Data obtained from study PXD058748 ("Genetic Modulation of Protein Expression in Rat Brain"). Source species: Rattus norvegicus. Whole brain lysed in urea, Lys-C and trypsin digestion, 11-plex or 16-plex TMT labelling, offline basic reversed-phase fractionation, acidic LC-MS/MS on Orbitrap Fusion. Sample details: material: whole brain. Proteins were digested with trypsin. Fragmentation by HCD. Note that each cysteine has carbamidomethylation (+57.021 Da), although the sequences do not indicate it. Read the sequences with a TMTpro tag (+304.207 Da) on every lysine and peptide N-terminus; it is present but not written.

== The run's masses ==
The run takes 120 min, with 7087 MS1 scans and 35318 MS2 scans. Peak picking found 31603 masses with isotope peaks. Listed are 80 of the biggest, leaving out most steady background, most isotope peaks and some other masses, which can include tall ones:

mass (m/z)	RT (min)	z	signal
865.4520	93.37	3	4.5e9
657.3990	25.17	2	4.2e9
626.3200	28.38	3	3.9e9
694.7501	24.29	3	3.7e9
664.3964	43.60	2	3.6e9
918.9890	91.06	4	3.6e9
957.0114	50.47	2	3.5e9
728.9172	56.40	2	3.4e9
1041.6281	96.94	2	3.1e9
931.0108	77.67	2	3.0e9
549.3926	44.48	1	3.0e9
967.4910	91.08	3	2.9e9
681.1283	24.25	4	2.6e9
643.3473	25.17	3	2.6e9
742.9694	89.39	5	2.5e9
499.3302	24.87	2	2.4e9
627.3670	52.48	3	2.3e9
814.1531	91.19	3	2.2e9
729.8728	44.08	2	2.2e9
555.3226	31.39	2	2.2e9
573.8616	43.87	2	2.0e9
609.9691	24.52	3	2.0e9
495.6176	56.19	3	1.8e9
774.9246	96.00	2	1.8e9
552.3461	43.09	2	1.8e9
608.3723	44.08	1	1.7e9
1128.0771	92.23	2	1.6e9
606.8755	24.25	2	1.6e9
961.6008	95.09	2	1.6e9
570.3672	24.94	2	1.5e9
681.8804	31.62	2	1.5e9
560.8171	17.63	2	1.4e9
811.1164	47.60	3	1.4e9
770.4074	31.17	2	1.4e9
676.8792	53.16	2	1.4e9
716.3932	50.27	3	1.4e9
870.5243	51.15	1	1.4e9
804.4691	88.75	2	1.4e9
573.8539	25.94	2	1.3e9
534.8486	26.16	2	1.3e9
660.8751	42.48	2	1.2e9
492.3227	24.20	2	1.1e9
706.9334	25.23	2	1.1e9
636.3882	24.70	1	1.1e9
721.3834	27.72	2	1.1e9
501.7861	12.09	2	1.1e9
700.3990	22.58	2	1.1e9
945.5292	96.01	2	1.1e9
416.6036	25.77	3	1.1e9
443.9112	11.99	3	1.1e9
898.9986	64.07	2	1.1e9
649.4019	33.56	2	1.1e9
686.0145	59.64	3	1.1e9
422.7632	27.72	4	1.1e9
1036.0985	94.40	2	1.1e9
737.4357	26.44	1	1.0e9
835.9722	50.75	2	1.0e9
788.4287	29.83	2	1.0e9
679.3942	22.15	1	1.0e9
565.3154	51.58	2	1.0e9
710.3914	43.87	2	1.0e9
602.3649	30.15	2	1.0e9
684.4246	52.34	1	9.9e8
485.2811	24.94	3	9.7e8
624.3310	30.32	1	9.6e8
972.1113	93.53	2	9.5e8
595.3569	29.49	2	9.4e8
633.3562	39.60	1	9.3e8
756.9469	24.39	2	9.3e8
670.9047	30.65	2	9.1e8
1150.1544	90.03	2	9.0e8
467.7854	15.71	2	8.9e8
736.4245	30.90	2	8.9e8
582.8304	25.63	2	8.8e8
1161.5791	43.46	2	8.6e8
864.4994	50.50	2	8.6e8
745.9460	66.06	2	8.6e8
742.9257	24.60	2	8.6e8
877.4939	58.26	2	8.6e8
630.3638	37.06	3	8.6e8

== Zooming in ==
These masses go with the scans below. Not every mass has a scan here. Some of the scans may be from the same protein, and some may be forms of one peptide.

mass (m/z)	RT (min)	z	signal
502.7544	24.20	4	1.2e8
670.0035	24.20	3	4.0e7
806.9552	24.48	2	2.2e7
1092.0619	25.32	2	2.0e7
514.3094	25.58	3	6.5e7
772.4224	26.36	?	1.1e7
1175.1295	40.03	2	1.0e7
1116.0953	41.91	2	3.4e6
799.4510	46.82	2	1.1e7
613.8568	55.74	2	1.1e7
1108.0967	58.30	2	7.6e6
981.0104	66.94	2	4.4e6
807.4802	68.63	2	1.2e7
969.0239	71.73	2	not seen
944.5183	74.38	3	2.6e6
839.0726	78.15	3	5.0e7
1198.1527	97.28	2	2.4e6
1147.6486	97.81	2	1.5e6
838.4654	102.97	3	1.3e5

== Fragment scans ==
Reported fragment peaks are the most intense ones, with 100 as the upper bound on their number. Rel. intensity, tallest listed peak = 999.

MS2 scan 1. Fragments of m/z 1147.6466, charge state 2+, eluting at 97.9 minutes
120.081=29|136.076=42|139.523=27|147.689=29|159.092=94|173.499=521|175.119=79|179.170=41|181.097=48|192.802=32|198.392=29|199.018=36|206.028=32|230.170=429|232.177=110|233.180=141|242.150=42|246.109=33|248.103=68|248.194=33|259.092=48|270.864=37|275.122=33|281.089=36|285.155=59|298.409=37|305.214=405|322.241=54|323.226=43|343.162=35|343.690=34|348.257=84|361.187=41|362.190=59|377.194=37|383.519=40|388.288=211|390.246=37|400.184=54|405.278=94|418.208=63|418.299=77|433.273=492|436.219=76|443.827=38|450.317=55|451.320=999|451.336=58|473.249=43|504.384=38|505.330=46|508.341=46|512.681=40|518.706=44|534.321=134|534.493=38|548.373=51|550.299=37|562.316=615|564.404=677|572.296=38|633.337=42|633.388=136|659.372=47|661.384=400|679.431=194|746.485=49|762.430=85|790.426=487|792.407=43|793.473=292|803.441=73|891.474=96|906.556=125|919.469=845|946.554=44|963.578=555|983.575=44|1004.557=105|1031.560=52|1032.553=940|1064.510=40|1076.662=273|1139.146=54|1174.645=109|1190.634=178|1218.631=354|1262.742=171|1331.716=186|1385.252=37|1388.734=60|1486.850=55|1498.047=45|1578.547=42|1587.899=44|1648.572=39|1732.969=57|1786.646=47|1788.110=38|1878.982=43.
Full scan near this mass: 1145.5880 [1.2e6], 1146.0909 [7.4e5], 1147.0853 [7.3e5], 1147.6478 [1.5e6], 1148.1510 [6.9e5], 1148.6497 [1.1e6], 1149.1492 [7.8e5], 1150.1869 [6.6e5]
Peak identities:
- 451.320: y1
- 564.404: y2
- 679.431: y3
- 793.473: y4
- 906.556: y5
- 963.578: y6
- 1076.662: y7
- 1262.742: y8
- 1732.969: y12
- 433.273: b1
- 562.316: b2
- 661.384: b3
- 790.426: b4
- 919.469: b5
- 1032.553: b6
- 1218.631: b7
- 1331.716: b8
- 1388.734: b9
- 946.554: y6-NH3
- 1486.850: y10-H2O
- 405.278: a1
- 534.321: a2
- 633.388: a3
- 762.430: a4
- 891.474: a5
- 1004.557: a6
- 1190.634: a7
- 259.092: int(EE)
- 285.155: int(GLN)
- 343.162: int(LND)
- 400.184: int(GLND)
- 159.092: imm W
- 305.214: intact tag
Leading candidate: QEVEELWIGLNDLK
Probability: 0.99
Protein: C-type mannose receptor 2 (Mrc2, Q4TU93)

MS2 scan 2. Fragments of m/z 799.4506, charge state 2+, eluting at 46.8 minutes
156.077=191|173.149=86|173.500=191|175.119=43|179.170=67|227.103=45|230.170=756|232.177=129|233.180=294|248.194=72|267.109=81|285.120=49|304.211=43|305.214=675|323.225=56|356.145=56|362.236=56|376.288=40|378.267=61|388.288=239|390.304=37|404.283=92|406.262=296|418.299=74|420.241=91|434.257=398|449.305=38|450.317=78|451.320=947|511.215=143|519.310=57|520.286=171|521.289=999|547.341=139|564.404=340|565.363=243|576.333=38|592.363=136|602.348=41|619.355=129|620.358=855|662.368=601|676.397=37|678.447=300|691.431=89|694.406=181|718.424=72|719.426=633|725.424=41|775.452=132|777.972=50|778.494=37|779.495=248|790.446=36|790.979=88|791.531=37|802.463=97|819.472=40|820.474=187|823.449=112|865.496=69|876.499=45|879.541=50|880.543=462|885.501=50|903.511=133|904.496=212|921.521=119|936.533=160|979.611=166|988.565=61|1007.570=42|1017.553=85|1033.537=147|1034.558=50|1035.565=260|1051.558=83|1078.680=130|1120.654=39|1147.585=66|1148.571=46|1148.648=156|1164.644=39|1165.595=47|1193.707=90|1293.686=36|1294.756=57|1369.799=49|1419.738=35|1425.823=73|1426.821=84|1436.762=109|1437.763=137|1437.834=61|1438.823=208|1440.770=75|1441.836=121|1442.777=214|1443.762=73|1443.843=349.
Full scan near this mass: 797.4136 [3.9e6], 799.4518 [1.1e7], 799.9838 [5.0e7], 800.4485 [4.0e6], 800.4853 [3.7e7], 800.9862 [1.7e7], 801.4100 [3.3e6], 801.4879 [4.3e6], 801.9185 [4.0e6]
Peak identities:
- 451.320: y1
- 565.363: y2
- 694.406: y3
- 823.449: y4
- 936.533: y5
- 1051.558: y6
- 1164.644: y7
- 434.257: b1
- 547.341: b2
- 662.368: b3
- 775.452: b4
- 904.496: b5
- 1033.537: b6
- 1147.585: b7
- 676.397: y3-H2O
- 406.262: a1
- 876.499: a5
- 790.446: precursor-H2O++
- 305.214: intact tag
Leading candidate: ELDLEENK
Probability: 0.99
Protein: Leucine-rich repeat protein SHOC-2 (Shoc2, Q6AYI5)

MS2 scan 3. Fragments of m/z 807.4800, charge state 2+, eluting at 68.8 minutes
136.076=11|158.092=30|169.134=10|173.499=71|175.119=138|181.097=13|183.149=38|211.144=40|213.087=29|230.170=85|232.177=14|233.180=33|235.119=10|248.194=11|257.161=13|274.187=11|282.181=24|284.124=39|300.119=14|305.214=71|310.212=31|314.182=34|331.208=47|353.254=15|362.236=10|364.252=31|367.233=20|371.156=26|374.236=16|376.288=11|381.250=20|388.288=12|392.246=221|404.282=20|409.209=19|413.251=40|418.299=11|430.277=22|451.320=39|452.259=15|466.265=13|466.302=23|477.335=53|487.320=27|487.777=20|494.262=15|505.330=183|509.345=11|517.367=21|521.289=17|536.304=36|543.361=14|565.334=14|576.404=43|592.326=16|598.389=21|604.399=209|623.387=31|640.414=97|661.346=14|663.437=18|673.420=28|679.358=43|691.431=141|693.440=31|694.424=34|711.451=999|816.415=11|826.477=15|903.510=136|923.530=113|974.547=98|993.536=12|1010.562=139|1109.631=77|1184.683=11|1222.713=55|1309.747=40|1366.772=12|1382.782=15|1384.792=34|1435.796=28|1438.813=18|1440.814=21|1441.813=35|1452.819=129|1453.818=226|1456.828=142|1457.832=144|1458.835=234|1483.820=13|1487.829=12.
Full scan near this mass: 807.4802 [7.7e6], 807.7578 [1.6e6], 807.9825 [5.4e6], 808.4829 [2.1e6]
Peak identities:
- 175.119: y1
- 274.187: y2
- 331.208: y3
- 430.277: y4
- 543.361: y5
- 640.414: y6
- 711.451: y7
- 826.477: y8
- 923.530: y9
- 1010.562: y10
- 1109.631: y11
- 1222.713: y12
- 392.246: b1
- 505.330: b2
- 604.399: b3
- 691.431: b4
- 903.510: b6
- 974.547: b7
- 1184.683: b9
- 158.092: y1-NH3
- 257.161: y2-NH3
- 314.182: y3-NH3
- 413.251: y4-NH3
- 623.387: y6-NH3
- 694.424: y7-NH3
- 993.536: y10-NH3
- 487.320: b2-H2O
- 673.420: b4-H2O
- 364.252: a1
- 477.335: a2
- 576.404: a3
- 663.437: a4
- 183.149: int(PL-CO)
- 211.144: int(PL)
- 213.087: int(PD)
- 282.181: int(APL)
- 284.124: int(PDA)
- 300.119: int(SPD)
- 310.212: int(PLV)
- 367.233: int(PLVG)
- 371.156: int(SPDA)
- 381.250: int(APLV)
- 466.302: int(PLVGV)
- 494.262: int(PDAPL)
- 305.214: intact tag
Leading candidate: SLVSPDAPLVGVR
Probability: 0.99
Protein: Immunity-related GTPase Q (Irgq, A0ABK0M2S5)

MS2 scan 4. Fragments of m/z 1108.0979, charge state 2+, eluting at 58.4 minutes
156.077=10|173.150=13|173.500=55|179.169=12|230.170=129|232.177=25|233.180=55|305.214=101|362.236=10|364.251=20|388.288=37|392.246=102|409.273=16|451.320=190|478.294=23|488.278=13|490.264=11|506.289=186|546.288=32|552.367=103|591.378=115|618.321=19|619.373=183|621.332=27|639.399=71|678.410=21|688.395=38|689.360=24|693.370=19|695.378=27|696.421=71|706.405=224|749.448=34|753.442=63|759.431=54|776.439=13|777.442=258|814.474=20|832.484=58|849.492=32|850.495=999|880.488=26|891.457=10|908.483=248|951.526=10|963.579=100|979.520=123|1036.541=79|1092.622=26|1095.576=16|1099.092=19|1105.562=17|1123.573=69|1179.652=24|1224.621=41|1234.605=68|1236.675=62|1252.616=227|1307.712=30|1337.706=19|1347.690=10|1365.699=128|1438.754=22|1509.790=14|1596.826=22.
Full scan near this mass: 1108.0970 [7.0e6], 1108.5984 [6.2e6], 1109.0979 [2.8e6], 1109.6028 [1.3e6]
Peak identities:
- 451.320: y1
- 552.367: y2
- 639.399: y3
- 696.421: y4
- 753.442: y5
- 850.495: y6
- 963.579: y7
- 1092.622: y8
- 1179.652: y9
- 1236.675: y10
- 1307.712: y11
- 1438.754: y12
- 1509.790: y13
- 1596.826: y14
- 392.246: b1
- 506.289: b2
- 619.373: b3
- 706.405: b4
- 777.442: b5
- 908.483: b6
- 979.520: b7
- 1036.541: b8
- 1123.573: b9
- 1252.616: b10
- 1365.699: b11
- 678.410: y4-H2O
- 832.484: y6-H2O
- 488.278: b2-H2O
- 688.395: b4-H2O
- 759.431: b5-H2O
- 891.457: b6-NH3
- 1105.562: b9-H2O
- 1234.605: b10-H2O
- 1347.690: b11-H2O
- 364.251: a1
- 478.294: a2
- 591.378: a3
- 749.448: a5
- 880.488: a6
- 951.526: a7
- 1095.576: a9
- 1224.621: a10
- 1337.706: a11
- 1099.092: precursor-H2O++
- 305.214: intact tag
Leading candidate: SNLSAMAGSEIPGGSTK
Probability: 0.99
Protein: Tight junction protein 2 (Tjp2, A0ABK0LFN1)

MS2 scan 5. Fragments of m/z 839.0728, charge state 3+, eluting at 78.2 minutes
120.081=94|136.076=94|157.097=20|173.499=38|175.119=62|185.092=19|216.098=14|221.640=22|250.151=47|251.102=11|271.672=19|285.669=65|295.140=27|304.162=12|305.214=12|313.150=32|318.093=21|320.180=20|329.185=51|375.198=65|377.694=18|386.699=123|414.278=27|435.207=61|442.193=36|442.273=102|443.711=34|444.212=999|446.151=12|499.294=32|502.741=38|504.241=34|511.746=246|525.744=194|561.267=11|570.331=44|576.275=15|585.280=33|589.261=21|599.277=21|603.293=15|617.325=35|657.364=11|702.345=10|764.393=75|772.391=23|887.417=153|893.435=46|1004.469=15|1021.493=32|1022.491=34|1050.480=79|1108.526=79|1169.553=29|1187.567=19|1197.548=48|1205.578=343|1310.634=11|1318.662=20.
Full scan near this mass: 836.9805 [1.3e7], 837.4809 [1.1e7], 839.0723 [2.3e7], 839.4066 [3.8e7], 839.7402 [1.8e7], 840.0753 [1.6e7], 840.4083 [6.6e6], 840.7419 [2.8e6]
Peak identities:
- 175.119: y1
- 304.162: y2
- 375.198: y3
- 504.241: y4
- 617.325: y5
- 764.393: y6
- 893.435: y7
- 1021.493: y8
- 1108.526: y9
- 1205.578: y10
- 603.293: y10++
- 1318.662: y11
- 442.273: b1
- 221.640: b1++
- 499.294: b2
- 250.151: b2++
- 570.331: b3
- 285.669: b3++
- 657.364: b4
- 329.185: b4++
- 772.391: b5
- 386.699: b5++
- 887.417: b6
- 444.212: b6++
- 1050.480: b7
- 525.744: b7++
- 1197.548: b8
- 599.277: b8++
- 1310.634: b9
- 1004.469: y8-NH3
- 502.741: y8-NH3++
- 1187.567: y10-H2O
- 320.180: b4-H2O++
- 377.694: b5-H2O++
- 435.207: b6-H2O++
- 414.278: a1
- 1022.491: a7
- 1169.553: a8
- 157.097: int(PS-CO)
- 185.092: int(PS)
- 216.098: int(SQ)
- 295.140: int(PSQ-H2O)
- 313.150: int(PSQ)
- 318.093: int(SDD)
- 442.193: int(PSQE)
- 589.261: int(PSQEF)
- 702.345: int(PSQEFL)
- 120.081: imm F
- 136.076: imm Y
- 305.214: intact tag
Leading candidate: HGASDDYFIPSQEFLEAER
Probability: 0.99
Protein: SPARC-like protein 1 (Sparcl1, P24054)

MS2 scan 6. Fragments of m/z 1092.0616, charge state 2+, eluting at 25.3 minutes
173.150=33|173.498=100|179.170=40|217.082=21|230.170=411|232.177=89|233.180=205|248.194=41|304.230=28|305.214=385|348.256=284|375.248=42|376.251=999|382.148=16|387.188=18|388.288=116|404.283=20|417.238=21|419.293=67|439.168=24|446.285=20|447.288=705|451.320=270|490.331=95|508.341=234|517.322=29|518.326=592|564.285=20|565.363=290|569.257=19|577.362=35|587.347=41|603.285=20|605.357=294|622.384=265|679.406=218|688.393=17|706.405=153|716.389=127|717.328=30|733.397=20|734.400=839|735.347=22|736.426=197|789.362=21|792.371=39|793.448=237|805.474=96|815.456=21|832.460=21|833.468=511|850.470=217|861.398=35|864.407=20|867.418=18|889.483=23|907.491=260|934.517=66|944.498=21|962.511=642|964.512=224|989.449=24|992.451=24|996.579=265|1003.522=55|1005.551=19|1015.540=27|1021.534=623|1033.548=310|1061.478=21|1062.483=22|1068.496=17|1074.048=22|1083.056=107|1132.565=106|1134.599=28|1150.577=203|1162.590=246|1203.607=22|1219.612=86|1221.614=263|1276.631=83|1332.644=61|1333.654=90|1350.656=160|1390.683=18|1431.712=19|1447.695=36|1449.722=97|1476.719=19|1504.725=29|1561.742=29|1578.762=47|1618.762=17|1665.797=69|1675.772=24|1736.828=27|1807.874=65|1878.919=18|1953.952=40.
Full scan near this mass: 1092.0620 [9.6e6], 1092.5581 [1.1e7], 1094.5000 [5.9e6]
Peak identities:
- 451.320: y1
- 508.341: y2
- 565.363: y3
- 622.384: y4
- 679.406: y5
- 736.426: y6
- 793.448: y7
- 850.470: y8
- 907.491: y9
- 964.512: y10
- 1021.534: y11
- 1150.577: y12
- 1221.614: y13
- 1350.656: y14
- 1449.722: y15
- 1578.762: y16
- 1665.797: y17
- 1736.828: y18
- 1807.874: y19
- 376.251: b1
- 447.288: b2
- 518.326: b3
- 605.357: b4
- 734.400: b5
- 833.468: b6
- 962.511: b7
- 1033.548: b8
- 1162.590: b9
- 1219.612: b10
- 1276.631: b11
- 1333.654: b12
- 1390.683: b13
- 1447.695: b14
- 1504.725: b15
- 1561.742: b16
- 1618.762: b17
- 1675.772: b18
- 1132.565: y12-H2O
- 1203.607: y13-H2O
- 1332.644: y14-H2O
- 1431.712: y15-H2O
- 587.347: b4-H2O
- 716.389: b5-H2O
- 815.456: b6-H2O
- 944.498: b7-H2O
- 1015.540: b8-H2O
- 348.256: a1
- 419.293: a2
- 490.331: a3
- 577.362: a4
- 706.405: a5
- 805.474: a6
- 934.517: a7
- 1005.551: a8
- 1134.599: a9
- 1476.719: a15
- 1083.056: precursor-H2O++
- 217.082: int(SE)
- 387.188: int(ASEV)
- 305.214: intact tag
Leading candidate: AAASEVEAEGGGGGGGGGGK
Probability: 0.99
Protein: vitamin-K-epoxide reductase (warfarin-sensitive) (Vkorc1l1, A0ABK0LTA0)

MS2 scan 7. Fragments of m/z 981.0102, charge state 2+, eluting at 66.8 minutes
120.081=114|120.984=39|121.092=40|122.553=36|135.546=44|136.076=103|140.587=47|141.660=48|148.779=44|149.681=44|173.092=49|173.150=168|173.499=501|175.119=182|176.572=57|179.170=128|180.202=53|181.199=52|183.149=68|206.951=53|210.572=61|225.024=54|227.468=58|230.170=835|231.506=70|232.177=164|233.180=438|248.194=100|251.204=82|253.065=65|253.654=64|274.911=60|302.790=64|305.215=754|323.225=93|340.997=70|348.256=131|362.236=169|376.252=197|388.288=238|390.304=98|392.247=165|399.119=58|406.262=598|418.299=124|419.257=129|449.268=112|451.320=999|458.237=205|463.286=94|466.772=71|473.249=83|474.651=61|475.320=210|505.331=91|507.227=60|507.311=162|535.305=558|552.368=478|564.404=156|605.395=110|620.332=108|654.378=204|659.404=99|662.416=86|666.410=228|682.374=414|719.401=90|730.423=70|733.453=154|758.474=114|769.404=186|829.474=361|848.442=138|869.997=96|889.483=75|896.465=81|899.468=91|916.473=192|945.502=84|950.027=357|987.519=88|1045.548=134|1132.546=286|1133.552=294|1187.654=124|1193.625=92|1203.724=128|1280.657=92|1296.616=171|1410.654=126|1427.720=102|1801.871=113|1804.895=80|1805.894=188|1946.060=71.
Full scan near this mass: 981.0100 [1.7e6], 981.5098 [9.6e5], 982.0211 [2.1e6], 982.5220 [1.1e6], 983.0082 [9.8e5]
Peak identities:
- 451.320: y1
- 552.368: y2
- 666.410: y3
- 829.474: y4
- 1045.548: y6
- 406.262: b1
- 535.305: b2
- 682.374: b3
- 769.404: b4
- 916.473: b5
- 1132.546: b7
- 507.311: a2
- 654.378: a3
- 120.081: imm F
- 136.076: imm Y
- 305.215: intact tag
- 1133.552: b7 13C
Leading candidate: TEFSFTDYNTK
Probability: 0.99
Protein: Cochlin (Coch, A0ABK0LJ20)

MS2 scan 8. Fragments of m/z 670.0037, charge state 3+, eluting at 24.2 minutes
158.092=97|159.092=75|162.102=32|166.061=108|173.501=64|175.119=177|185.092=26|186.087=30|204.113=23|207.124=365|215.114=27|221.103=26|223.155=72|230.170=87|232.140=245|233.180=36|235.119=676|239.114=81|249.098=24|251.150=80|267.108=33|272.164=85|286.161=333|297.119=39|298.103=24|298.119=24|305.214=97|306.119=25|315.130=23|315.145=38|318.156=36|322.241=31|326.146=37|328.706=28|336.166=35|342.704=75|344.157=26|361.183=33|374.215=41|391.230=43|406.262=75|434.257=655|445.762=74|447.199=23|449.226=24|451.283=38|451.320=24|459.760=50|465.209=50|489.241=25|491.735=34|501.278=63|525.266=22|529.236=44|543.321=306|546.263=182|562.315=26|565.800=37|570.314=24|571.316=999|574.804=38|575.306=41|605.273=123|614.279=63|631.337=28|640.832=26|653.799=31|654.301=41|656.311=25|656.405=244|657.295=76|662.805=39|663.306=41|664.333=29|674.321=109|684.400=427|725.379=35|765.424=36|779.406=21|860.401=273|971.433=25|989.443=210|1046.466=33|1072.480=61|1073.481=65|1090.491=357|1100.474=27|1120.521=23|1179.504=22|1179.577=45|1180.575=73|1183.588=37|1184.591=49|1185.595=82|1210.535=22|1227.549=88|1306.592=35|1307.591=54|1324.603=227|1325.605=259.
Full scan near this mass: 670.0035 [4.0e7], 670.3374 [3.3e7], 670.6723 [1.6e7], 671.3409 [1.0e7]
Peak identities:
- 175.119: y1
- 232.140: y2
- 361.183: y3
- 489.241: y4
- 546.263: y5
- 674.321: y6
- 860.401: y7
- 989.443: y8
- 1090.491: y9
- 1227.549: y10
- 614.279: y10++
- 1324.603: y11
- 662.805: y11++
- 434.257: b1
- 571.316: b2
- 286.161: b2++
- 684.400: b3
- 342.704: b3++
- 391.230: b4++
- 459.760: b5++
- 574.804: b7++
- 158.092: y1-NH3
- 215.114: y2-NH3
- 344.157: y3-NH3
- 529.236: y5-NH3
- 656.311: y6-H2O
- 657.295: y6-NH3
- 971.433: y8-H2O
- 1072.480: y9-H2O
- 605.273: y10-H2O++
- 1306.592: y11-H2O
- 653.799: y11-H2O++
- 501.278: b6-H2O++
- 565.800: b7-H2O++
- 406.262: a1
- 543.321: a2
- 656.405: a3
- 664.333: precursor-NH3+++
- 186.087: int(QG)
- 207.124: int(PH-CO)
- 221.103: int(HT-H2O)
- 223.155: int(HL-CO)
- 235.119: int(PH)
- 239.114: int(HT)
- 251.150: int(HL)
- 297.119: int(GQE-H2O)
- 315.130: int(GQE)
- 315.145: int(WQ)
- 318.156: int(PHT-H2O)
- 336.166: int(PHT)
- 465.209: int(PHTE)
- 159.092: imm W
- 305.214: intact tag
- 575.306: b7++ 13C
- 654.301: y11-H2O++ 13C
- 663.306: y11++ 13C
- 1073.481: y9-H2O 13C
- 1307.591: y11-H2O 13C
- 1325.605: y11 13C
Leading candidate: EHLPHTEWQGQEGR
Probability: 0.99
Protein: SPARC-like protein 1 (Sparcl1, P24054)

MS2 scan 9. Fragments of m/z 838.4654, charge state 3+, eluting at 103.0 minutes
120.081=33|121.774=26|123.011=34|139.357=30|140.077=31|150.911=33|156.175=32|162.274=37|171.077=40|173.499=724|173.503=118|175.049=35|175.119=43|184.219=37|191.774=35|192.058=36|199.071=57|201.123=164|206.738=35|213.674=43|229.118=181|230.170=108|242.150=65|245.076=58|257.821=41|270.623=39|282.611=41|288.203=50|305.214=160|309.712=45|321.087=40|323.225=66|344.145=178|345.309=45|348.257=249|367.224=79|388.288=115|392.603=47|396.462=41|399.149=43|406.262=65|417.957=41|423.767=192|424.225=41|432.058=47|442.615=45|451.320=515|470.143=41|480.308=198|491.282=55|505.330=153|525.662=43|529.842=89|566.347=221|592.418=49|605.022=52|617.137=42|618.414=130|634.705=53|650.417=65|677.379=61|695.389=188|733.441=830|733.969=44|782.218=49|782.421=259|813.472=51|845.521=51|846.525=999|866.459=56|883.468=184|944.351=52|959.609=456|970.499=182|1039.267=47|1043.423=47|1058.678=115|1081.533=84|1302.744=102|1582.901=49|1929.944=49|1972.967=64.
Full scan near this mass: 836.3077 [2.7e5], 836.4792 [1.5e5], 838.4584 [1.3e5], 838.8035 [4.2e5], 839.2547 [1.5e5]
Peak identities:
- 451.320: y1
- 566.347: y2
- 695.389: y3
- 782.421: y4
- 883.468: y5
- 970.499: y6
- 406.262: b1
- 505.330: b2
- 618.414: b3
- 733.441: b4
- 846.525: b5
- 959.609: b6
- 1058.678: b7
- 1302.744: b9
- 677.379: y3-H2O
- 1081.533: y7-NH3
- 201.123: int(LD-CO)
- 229.118: int(LD)
- 242.150: int(LQ)
- 245.076: int(ED)
- 344.145: int(VED)
- 305.214: intact tag
Leading candidate: TVLDLIVEDLQSTSEDK
Probability: 0.99
Protein: Vir like m6A methyltransferase associated (Virma, D3ZKC9)

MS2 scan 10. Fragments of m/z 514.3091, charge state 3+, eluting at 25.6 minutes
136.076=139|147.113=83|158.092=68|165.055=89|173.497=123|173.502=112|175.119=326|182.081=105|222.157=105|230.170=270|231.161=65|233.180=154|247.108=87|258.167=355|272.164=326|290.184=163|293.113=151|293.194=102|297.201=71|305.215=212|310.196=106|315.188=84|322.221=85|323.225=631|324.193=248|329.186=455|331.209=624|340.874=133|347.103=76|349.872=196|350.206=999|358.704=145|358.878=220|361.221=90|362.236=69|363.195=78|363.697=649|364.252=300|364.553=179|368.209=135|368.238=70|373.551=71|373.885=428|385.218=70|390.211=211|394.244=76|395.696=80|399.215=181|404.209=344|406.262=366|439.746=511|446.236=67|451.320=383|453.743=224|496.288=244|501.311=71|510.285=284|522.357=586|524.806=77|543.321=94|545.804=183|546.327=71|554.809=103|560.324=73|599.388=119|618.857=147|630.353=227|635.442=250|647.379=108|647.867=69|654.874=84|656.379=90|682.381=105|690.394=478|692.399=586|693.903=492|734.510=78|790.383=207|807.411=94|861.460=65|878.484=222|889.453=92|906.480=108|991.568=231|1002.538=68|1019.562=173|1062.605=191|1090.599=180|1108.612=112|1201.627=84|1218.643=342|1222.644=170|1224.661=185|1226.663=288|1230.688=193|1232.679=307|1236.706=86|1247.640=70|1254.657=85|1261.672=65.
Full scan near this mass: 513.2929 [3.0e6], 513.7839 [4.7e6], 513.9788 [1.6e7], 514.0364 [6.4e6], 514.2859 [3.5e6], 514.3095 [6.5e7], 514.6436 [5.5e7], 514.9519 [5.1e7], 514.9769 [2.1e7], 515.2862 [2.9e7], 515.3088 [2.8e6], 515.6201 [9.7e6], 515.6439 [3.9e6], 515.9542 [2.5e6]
Peak identities:
- 451.320: y1
- 522.357: y2
- 635.442: y3
- 734.510: y4
- 231.161: b1++
- 647.379: b3
- 324.193: b3++
- 807.411: b4
- 404.209: b4++
- 906.480: b5
- 453.743: b5++
- 1019.562: b6
- 510.285: b6++
- 1090.599: b7
- 545.804: b7++
- 501.311: b2-NH3
- 630.353: b3-NH3
- 315.188: b3-H2O++
- 790.383: b4-NH3
- 395.696: b4-NH3++
- 889.453: b5-NH3
- 1002.538: b6-NH3
- 878.484: a5
- 991.568: a6
- 1062.605: a7
- 347.103: int(GEC)
- 305.215: intact tag
Leading candidate: RGECVLAK
Probability: 0.99
Protein: Gephyrin (Gphn, Q03555)

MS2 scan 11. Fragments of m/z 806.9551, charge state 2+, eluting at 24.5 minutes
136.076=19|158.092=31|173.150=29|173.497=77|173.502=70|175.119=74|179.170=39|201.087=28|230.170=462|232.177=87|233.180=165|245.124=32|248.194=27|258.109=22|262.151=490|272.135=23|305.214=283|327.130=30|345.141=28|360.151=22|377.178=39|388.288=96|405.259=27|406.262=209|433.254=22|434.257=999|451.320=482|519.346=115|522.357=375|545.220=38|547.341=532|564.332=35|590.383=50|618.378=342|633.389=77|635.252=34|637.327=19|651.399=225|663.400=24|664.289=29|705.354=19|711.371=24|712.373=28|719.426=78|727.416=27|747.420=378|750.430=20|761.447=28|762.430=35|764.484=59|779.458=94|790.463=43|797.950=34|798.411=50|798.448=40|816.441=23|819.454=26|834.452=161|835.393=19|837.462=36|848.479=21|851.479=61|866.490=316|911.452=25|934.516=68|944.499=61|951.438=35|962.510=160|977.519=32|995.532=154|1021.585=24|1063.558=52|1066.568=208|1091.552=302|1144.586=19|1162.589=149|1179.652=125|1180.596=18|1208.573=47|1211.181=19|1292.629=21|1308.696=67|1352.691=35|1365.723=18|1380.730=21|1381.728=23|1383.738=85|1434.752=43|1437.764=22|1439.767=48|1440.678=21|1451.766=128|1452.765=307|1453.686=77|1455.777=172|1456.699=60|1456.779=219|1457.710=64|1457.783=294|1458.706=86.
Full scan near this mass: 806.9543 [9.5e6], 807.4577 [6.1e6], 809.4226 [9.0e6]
Peak identities:
- 451.320: y1
- 522.357: y2
- 651.399: y3
- 779.458: y4
- 866.490: y5
- 995.532: y6
- 1066.568: y7
- 1179.652: y8
- 434.257: b1
- 547.341: b2
- 618.378: b3
- 747.420: b4
- 834.452: b5
- 962.510: b6
- 1091.552: b7
- 1162.589: b8
- 633.389: y3-H2O
- 761.447: y4-H2O
- 762.430: y4-NH3
- 848.479: y5-H2O
- 977.519: y6-H2O
- 816.441: b5-H2O
- 944.499: b6-H2O
- 1144.586: b8-H2O
- 406.262: a1
- 519.346: a2
- 590.383: a3
- 719.426: a4
- 934.516: a6
- 1063.558: a7
- 797.950: precursor-H2O++
- 798.448: precursor-NH3++
- 201.087: int(AE)
- 258.109: int(QE)
- 327.130: int(ESQ-H2O)
- 345.141: int(ESQ)
- 305.214: intact tag
Leading candidate: EIAESQEAK
Probability: 0.99
Protein: Tumor protein p53 binding protein, 2 (Tp53bp2, A0A8I6AMB5)

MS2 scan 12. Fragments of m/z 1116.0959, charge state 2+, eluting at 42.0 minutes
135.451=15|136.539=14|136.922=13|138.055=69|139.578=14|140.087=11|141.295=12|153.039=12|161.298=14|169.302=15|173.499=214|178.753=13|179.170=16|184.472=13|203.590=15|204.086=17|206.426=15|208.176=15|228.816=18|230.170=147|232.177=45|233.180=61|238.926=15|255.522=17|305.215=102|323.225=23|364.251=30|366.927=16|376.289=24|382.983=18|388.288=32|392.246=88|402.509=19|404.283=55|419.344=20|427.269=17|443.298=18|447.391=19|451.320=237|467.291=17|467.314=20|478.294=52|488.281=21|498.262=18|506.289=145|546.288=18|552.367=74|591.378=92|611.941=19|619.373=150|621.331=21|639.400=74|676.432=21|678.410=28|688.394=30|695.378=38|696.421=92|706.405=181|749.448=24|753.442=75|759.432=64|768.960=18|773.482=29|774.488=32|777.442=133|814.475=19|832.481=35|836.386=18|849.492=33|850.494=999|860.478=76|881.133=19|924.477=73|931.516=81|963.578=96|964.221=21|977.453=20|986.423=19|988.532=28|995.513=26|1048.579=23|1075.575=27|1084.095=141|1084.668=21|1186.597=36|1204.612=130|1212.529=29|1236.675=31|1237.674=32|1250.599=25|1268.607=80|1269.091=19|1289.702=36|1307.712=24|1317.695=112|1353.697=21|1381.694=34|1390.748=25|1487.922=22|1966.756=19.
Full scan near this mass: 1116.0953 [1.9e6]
Compared with scan 4, this peptide measures about 16.00 Da heavier. The peaks in common include that scan's y2, y3, y4, y5, y6, y7, y10 and y11. Moved by the same mass: that scan's b6 to 924.477, b7 to 995.513, b10 to 1268.607, b11 to 1381.694.
Peak identities:
- 451.320: y1
- 552.367: y2
- 639.400: y3
- 696.421: y4
- 753.442: y5
- 850.494: y6
- 963.578: y7
- 1236.675: y10
- 1307.712: y11
- 392.246: b1
- 506.289: b2
- 619.373: b3
- 706.405: b4
- 777.442: b5
- 924.477: b6
- 995.513: b7
- 1268.607: b10
- 1381.694: b11
- 678.410: y4-H2O
- 832.481: y6-H2O
- 1289.702: y11-H2O
- 1390.748: y12-CH4SO
- 488.281: b2-H2O
- 688.394: b4-H2O
- 759.432: b5-H2O
- 860.478: b6-CH4SO
- 931.516: b7-CH4SO
- 988.532: b8-CH4SO
- 1075.575: b9-CH4SO
- 1204.612: b10-CH4SO
- 1250.599: b10-H2O
- 1317.695: b11-CH4SO
- 364.251: a1
- 478.294: a2
- 591.378: a3
- 749.448: a5
- 1353.697: a11
- 1084.095: precursor-CH4SO++
- 305.215: intact tag
- 1237.674: y10 13C
Leading candidate: SNLSAM(+15.99)AGSEIPGGSTK
Probability: 0.99
Protein: Tight junction protein 2 (Tjp2, A0ABK0LFN1)

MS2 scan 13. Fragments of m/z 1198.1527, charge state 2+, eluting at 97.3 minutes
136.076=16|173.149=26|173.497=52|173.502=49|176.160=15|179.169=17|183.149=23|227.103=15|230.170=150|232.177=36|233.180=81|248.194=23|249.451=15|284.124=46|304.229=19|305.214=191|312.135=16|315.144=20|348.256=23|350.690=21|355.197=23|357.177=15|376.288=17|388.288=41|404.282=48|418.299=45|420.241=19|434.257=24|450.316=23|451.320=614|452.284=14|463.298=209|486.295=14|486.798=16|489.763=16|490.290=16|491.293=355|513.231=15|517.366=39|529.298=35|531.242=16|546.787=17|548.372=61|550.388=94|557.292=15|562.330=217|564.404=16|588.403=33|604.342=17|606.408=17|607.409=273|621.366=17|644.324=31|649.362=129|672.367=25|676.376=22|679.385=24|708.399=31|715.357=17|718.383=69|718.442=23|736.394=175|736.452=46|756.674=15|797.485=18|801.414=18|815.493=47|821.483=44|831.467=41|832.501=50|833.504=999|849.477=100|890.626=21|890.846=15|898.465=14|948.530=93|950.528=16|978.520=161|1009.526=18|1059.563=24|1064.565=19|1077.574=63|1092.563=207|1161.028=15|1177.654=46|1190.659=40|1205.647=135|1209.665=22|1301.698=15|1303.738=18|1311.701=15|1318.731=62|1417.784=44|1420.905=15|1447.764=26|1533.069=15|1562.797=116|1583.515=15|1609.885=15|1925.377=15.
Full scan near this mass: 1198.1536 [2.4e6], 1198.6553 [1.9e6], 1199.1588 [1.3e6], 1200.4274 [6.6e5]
Peak identities:
- 451.320: y1
- 550.388: y2
- 607.409: y3
- 736.452: y4
- 833.504: y5
- 948.530: y6
- 1077.574: y7
- 1190.659: y8
- 1303.738: y9
- 1417.784: y10
- 491.293: b1
- 562.330: b2
- 649.362: b3
- 736.394: b4
- 849.477: b5
- 978.520: b6
- 1092.563: b7
- 1205.647: b8
- 1318.731: b9
- 1447.764: b10
- 1562.797: b11
- 718.442: y4-H2O
- 815.493: y5-H2O
- 1059.563: y7-H2O
- 718.383: b4-H2O
- 831.467: b5-H2O
- 1301.698: b9-NH3
- 463.298: a1
- 621.366: a3
- 708.399: a4
- 821.483: a5
- 950.528: a6
- 1064.565: a7
- 1177.654: a8
- 227.103: int(PE)
- 284.124: int(PEG)
- 357.177: int(LEN)
- 305.214: intact tag
Leading candidate: WASSLENLLEDPEGVK
Probability: 0.99
Protein: Regulator of G-protein signaling 10 (Rgs10, P49806)

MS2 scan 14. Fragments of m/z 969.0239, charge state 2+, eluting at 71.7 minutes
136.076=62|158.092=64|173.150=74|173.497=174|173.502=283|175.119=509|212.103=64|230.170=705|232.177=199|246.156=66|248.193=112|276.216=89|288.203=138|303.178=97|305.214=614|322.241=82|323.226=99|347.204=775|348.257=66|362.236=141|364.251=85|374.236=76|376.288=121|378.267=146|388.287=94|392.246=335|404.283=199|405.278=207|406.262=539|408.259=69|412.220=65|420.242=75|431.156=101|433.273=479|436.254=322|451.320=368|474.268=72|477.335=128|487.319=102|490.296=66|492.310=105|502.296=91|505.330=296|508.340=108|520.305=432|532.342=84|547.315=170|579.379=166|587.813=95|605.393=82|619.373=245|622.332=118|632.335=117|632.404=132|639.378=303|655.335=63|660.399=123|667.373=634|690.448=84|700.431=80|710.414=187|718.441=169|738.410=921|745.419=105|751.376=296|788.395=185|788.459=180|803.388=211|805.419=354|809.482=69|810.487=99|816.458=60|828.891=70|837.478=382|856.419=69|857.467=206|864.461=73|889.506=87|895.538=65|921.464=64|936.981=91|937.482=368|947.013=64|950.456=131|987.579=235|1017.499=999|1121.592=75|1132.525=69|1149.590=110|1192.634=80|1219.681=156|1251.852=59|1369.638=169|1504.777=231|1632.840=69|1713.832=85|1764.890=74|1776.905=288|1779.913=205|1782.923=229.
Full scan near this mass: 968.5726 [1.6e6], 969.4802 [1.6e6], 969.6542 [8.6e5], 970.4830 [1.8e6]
Peak identities:
- 175.119: y1
- 246.156: y2
- 347.204: y3
- 632.335: y6
- 745.419: y7
- 816.458: y8
- 1149.590: y11
- 1504.777: y15
- 433.273: b1
- 490.296: b2
- 547.315: b3
- 660.399: b4
- 788.459: b5
- 889.506: b6
- 1121.592: b8
- 1192.634: b9
- 158.092: y1-NH3
- 405.278: a1
- 632.404: a4
- 305.214: intact tag
Leading candidate: QGGLQTMTALGIDTAR
Probability: 0.99
Protein: Integrin alpha-1 (Itga1, P18614)

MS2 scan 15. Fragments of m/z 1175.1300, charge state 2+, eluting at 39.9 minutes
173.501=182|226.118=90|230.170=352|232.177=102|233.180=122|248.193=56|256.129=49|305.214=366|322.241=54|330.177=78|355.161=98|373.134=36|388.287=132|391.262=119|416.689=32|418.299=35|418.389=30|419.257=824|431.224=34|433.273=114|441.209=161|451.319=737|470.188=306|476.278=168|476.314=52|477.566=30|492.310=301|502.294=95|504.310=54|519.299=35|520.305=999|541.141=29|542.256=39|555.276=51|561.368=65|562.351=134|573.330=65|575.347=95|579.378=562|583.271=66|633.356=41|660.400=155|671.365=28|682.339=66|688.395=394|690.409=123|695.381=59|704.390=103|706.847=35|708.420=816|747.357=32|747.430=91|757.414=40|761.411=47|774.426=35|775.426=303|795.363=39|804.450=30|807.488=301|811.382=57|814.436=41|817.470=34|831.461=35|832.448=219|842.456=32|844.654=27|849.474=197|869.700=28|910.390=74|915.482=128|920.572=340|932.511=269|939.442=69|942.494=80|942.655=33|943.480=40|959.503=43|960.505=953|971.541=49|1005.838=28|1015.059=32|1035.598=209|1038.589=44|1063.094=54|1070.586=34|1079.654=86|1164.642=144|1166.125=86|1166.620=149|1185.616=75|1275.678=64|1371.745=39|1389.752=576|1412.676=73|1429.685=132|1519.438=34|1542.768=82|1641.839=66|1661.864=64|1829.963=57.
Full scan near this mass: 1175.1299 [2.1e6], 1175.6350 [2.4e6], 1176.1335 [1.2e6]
Peak identities:
- 451.319: y1
- 579.378: y2
- 708.420: y3
- 807.488: y4
- 920.572: y5
- 1035.598: y6
- 1164.642: y7
- 1389.752: y9
- 695.381: y9++
- 1661.864: y12
- 1829.963: y14
- 915.482: y14++
- 419.257: b1
- 520.305: b2
- 688.395: b4
- 775.426: b5
- 832.448: b6
- 960.505: b7
- 1185.616: b9
- 1429.685: b11
- 1542.768: b12
- 1641.839: b13
- 561.368: y2-H2O
- 562.351: y2-NH3
- 690.409: y3-H2O
- 1275.678: y8-NH3
- 1371.745: y9-H2O
- 502.294: b2-H2O
- 671.365: b4-NH3
- 757.414: b5-H2O
- 814.436: b6-H2O
- 942.494: b7-H2O
- 943.480: b7-NH3
- 391.262: a1
- 492.310: a2
- 660.400: a4
- 747.430: a5
- 804.450: a6
- 932.511: a7
- 1166.125: precursor-H2O++
- 1166.620: precursor-NH3++
- 226.118: int(QP)
- 256.129: int(PAS)
- 355.161: int(PQE)
- 373.134: int(QED)
- 441.209: int(PASGQ)
- 470.188: int(PQED)
- 583.271: int(PQEDL)
- 682.339: int(PQEDLV)
- 305.214: intact tag
Leading candidate: NTPASGQPQEDLVEQK
Probability: 0.99
Protein: Complement factor I (Cfi, Q9WUW3)

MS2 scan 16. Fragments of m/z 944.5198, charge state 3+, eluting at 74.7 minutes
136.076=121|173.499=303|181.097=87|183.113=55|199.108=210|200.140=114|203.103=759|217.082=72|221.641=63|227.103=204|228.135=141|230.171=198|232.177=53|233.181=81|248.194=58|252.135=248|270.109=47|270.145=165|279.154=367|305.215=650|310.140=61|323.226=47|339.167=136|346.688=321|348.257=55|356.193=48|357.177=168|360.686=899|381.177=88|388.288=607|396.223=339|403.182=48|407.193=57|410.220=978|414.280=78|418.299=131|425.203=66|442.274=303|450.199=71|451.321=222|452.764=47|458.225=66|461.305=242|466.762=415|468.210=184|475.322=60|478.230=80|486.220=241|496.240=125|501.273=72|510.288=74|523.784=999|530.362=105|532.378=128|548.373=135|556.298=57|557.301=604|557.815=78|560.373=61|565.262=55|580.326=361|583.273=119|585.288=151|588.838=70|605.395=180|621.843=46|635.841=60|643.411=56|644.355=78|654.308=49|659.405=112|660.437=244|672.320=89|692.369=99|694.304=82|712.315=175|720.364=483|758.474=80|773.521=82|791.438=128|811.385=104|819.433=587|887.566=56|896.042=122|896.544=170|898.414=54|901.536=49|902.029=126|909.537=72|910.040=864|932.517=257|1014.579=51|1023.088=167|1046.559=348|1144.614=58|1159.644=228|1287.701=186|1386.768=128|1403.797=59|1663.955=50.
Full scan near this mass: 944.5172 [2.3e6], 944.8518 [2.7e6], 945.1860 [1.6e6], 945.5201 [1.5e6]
Peak identities:
- 203.103: y2
- 442.274: b1
- 221.641: b1++
- 557.301: b2
- 279.154: b2++
- 720.364: b3
- 360.686: b3++
- 819.433: b4
- 410.220: b4++
- 932.517: b5
- 466.762: b5++
- 1046.559: b6
- 523.784: b6++
- 1159.644: b7
- 580.326: b7++
- 1287.701: b8
- 644.355: b8++
- 1386.768: b9
- 910.040: b10++
- 1023.088: b12++
- 672.320: y7-H2O
- 898.414: y9-H2O
- 635.841: b8-NH3++
- 1014.579: b12-NH3++
- 414.280: a1
- 692.369: a3
- 791.438: a4
- 181.097: int(PT-H2O)
- 199.108: int(PT)
- 200.140: int(LN-CO)
- 217.082: int(SE)
- 227.103: int(PE)
- 228.135: int(LN)
- 252.135: int(PTA-H2O)
- 270.145: int(PTA)
- 356.193: int(NIQ)
- 357.177: int(PTAS)
- 403.182: int(SEVS)
- 425.203: int(PEPT)
- 486.220: int(PTASE)
- 496.240: int(PEPTA)
- 530.362: int(KP)
- 532.378: int(VK)
- 583.273: int(PEPTAS)
- 585.288: int(PTASEV)
- 659.405: int(KPE)
- 660.437: int(QVK)
- 758.474: int(VKPE)
- 773.521: int(IQVK)
- 136.076: imm Y
- 305.215: intact tag
Leading candidate: HDYVLNIQVKPEPTASEVSP
Probability: 0.99
Protein: Carbonic anhydrase 5B, mitochondrial (Ca5b, Q66HG6)

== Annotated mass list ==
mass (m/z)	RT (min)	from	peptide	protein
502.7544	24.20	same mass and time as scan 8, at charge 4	EHLPHTEWQGQEGR	Sparcl1
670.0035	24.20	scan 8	EHLPHTEWQGQEGR	Sparcl1
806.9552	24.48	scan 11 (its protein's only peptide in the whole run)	EIAESQEAK	Tp53bp2 (rests on one peptide)
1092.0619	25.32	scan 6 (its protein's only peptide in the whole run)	AAASEVEAEGGGGGGGGGGK	Vkorc1l1 (rests on one peptide)
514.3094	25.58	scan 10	RGECVLAK	Gphn
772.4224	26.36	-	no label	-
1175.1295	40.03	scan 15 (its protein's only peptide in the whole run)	NTPASGQPQEDLVEQK	Cfi (rests on one peptide)
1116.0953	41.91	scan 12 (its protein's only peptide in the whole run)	SNLSAM(+15.99)AGSEIPGGSTK	Tjp2 (rests on one peptide)
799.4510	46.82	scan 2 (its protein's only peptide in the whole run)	ELDLEENK	Shoc2 (rests on one peptide)
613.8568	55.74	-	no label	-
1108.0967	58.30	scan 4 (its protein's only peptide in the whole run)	SNLSAMAGSEIPGGSTK	Tjp2 (rests on one peptide)
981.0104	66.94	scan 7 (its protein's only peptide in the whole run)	TEFSFTDYNTK	Coch (rests on one peptide)
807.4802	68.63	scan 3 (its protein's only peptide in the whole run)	SLVSPDAPLVGVR	Irgq (rests on one peptide)
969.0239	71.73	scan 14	QGGLQTMTALGIDTAR	Itga1
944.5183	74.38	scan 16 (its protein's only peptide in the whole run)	HDYVLNIQVKPEPTASEVSP	Ca5b (rests on one peptide)
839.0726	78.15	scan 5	HGASDDYFIPSQEFLEAER	Sparcl1
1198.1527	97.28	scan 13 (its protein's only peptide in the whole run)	WASSLENLLEDPEGVK	Rgs10 (rests on one peptide)
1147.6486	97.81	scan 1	QEVEELWIGLNDLK	Mrc2
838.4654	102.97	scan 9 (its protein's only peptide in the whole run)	TVLDLIVEDLQSTSEDK	Virma (rests on one peptide)

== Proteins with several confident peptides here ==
- Scans 5 and 8: 2 peptides of SPARC-like protein 1 (Sparcl1, P24054). These scans cover residues 272-285 and 330-348 of its 634 residues.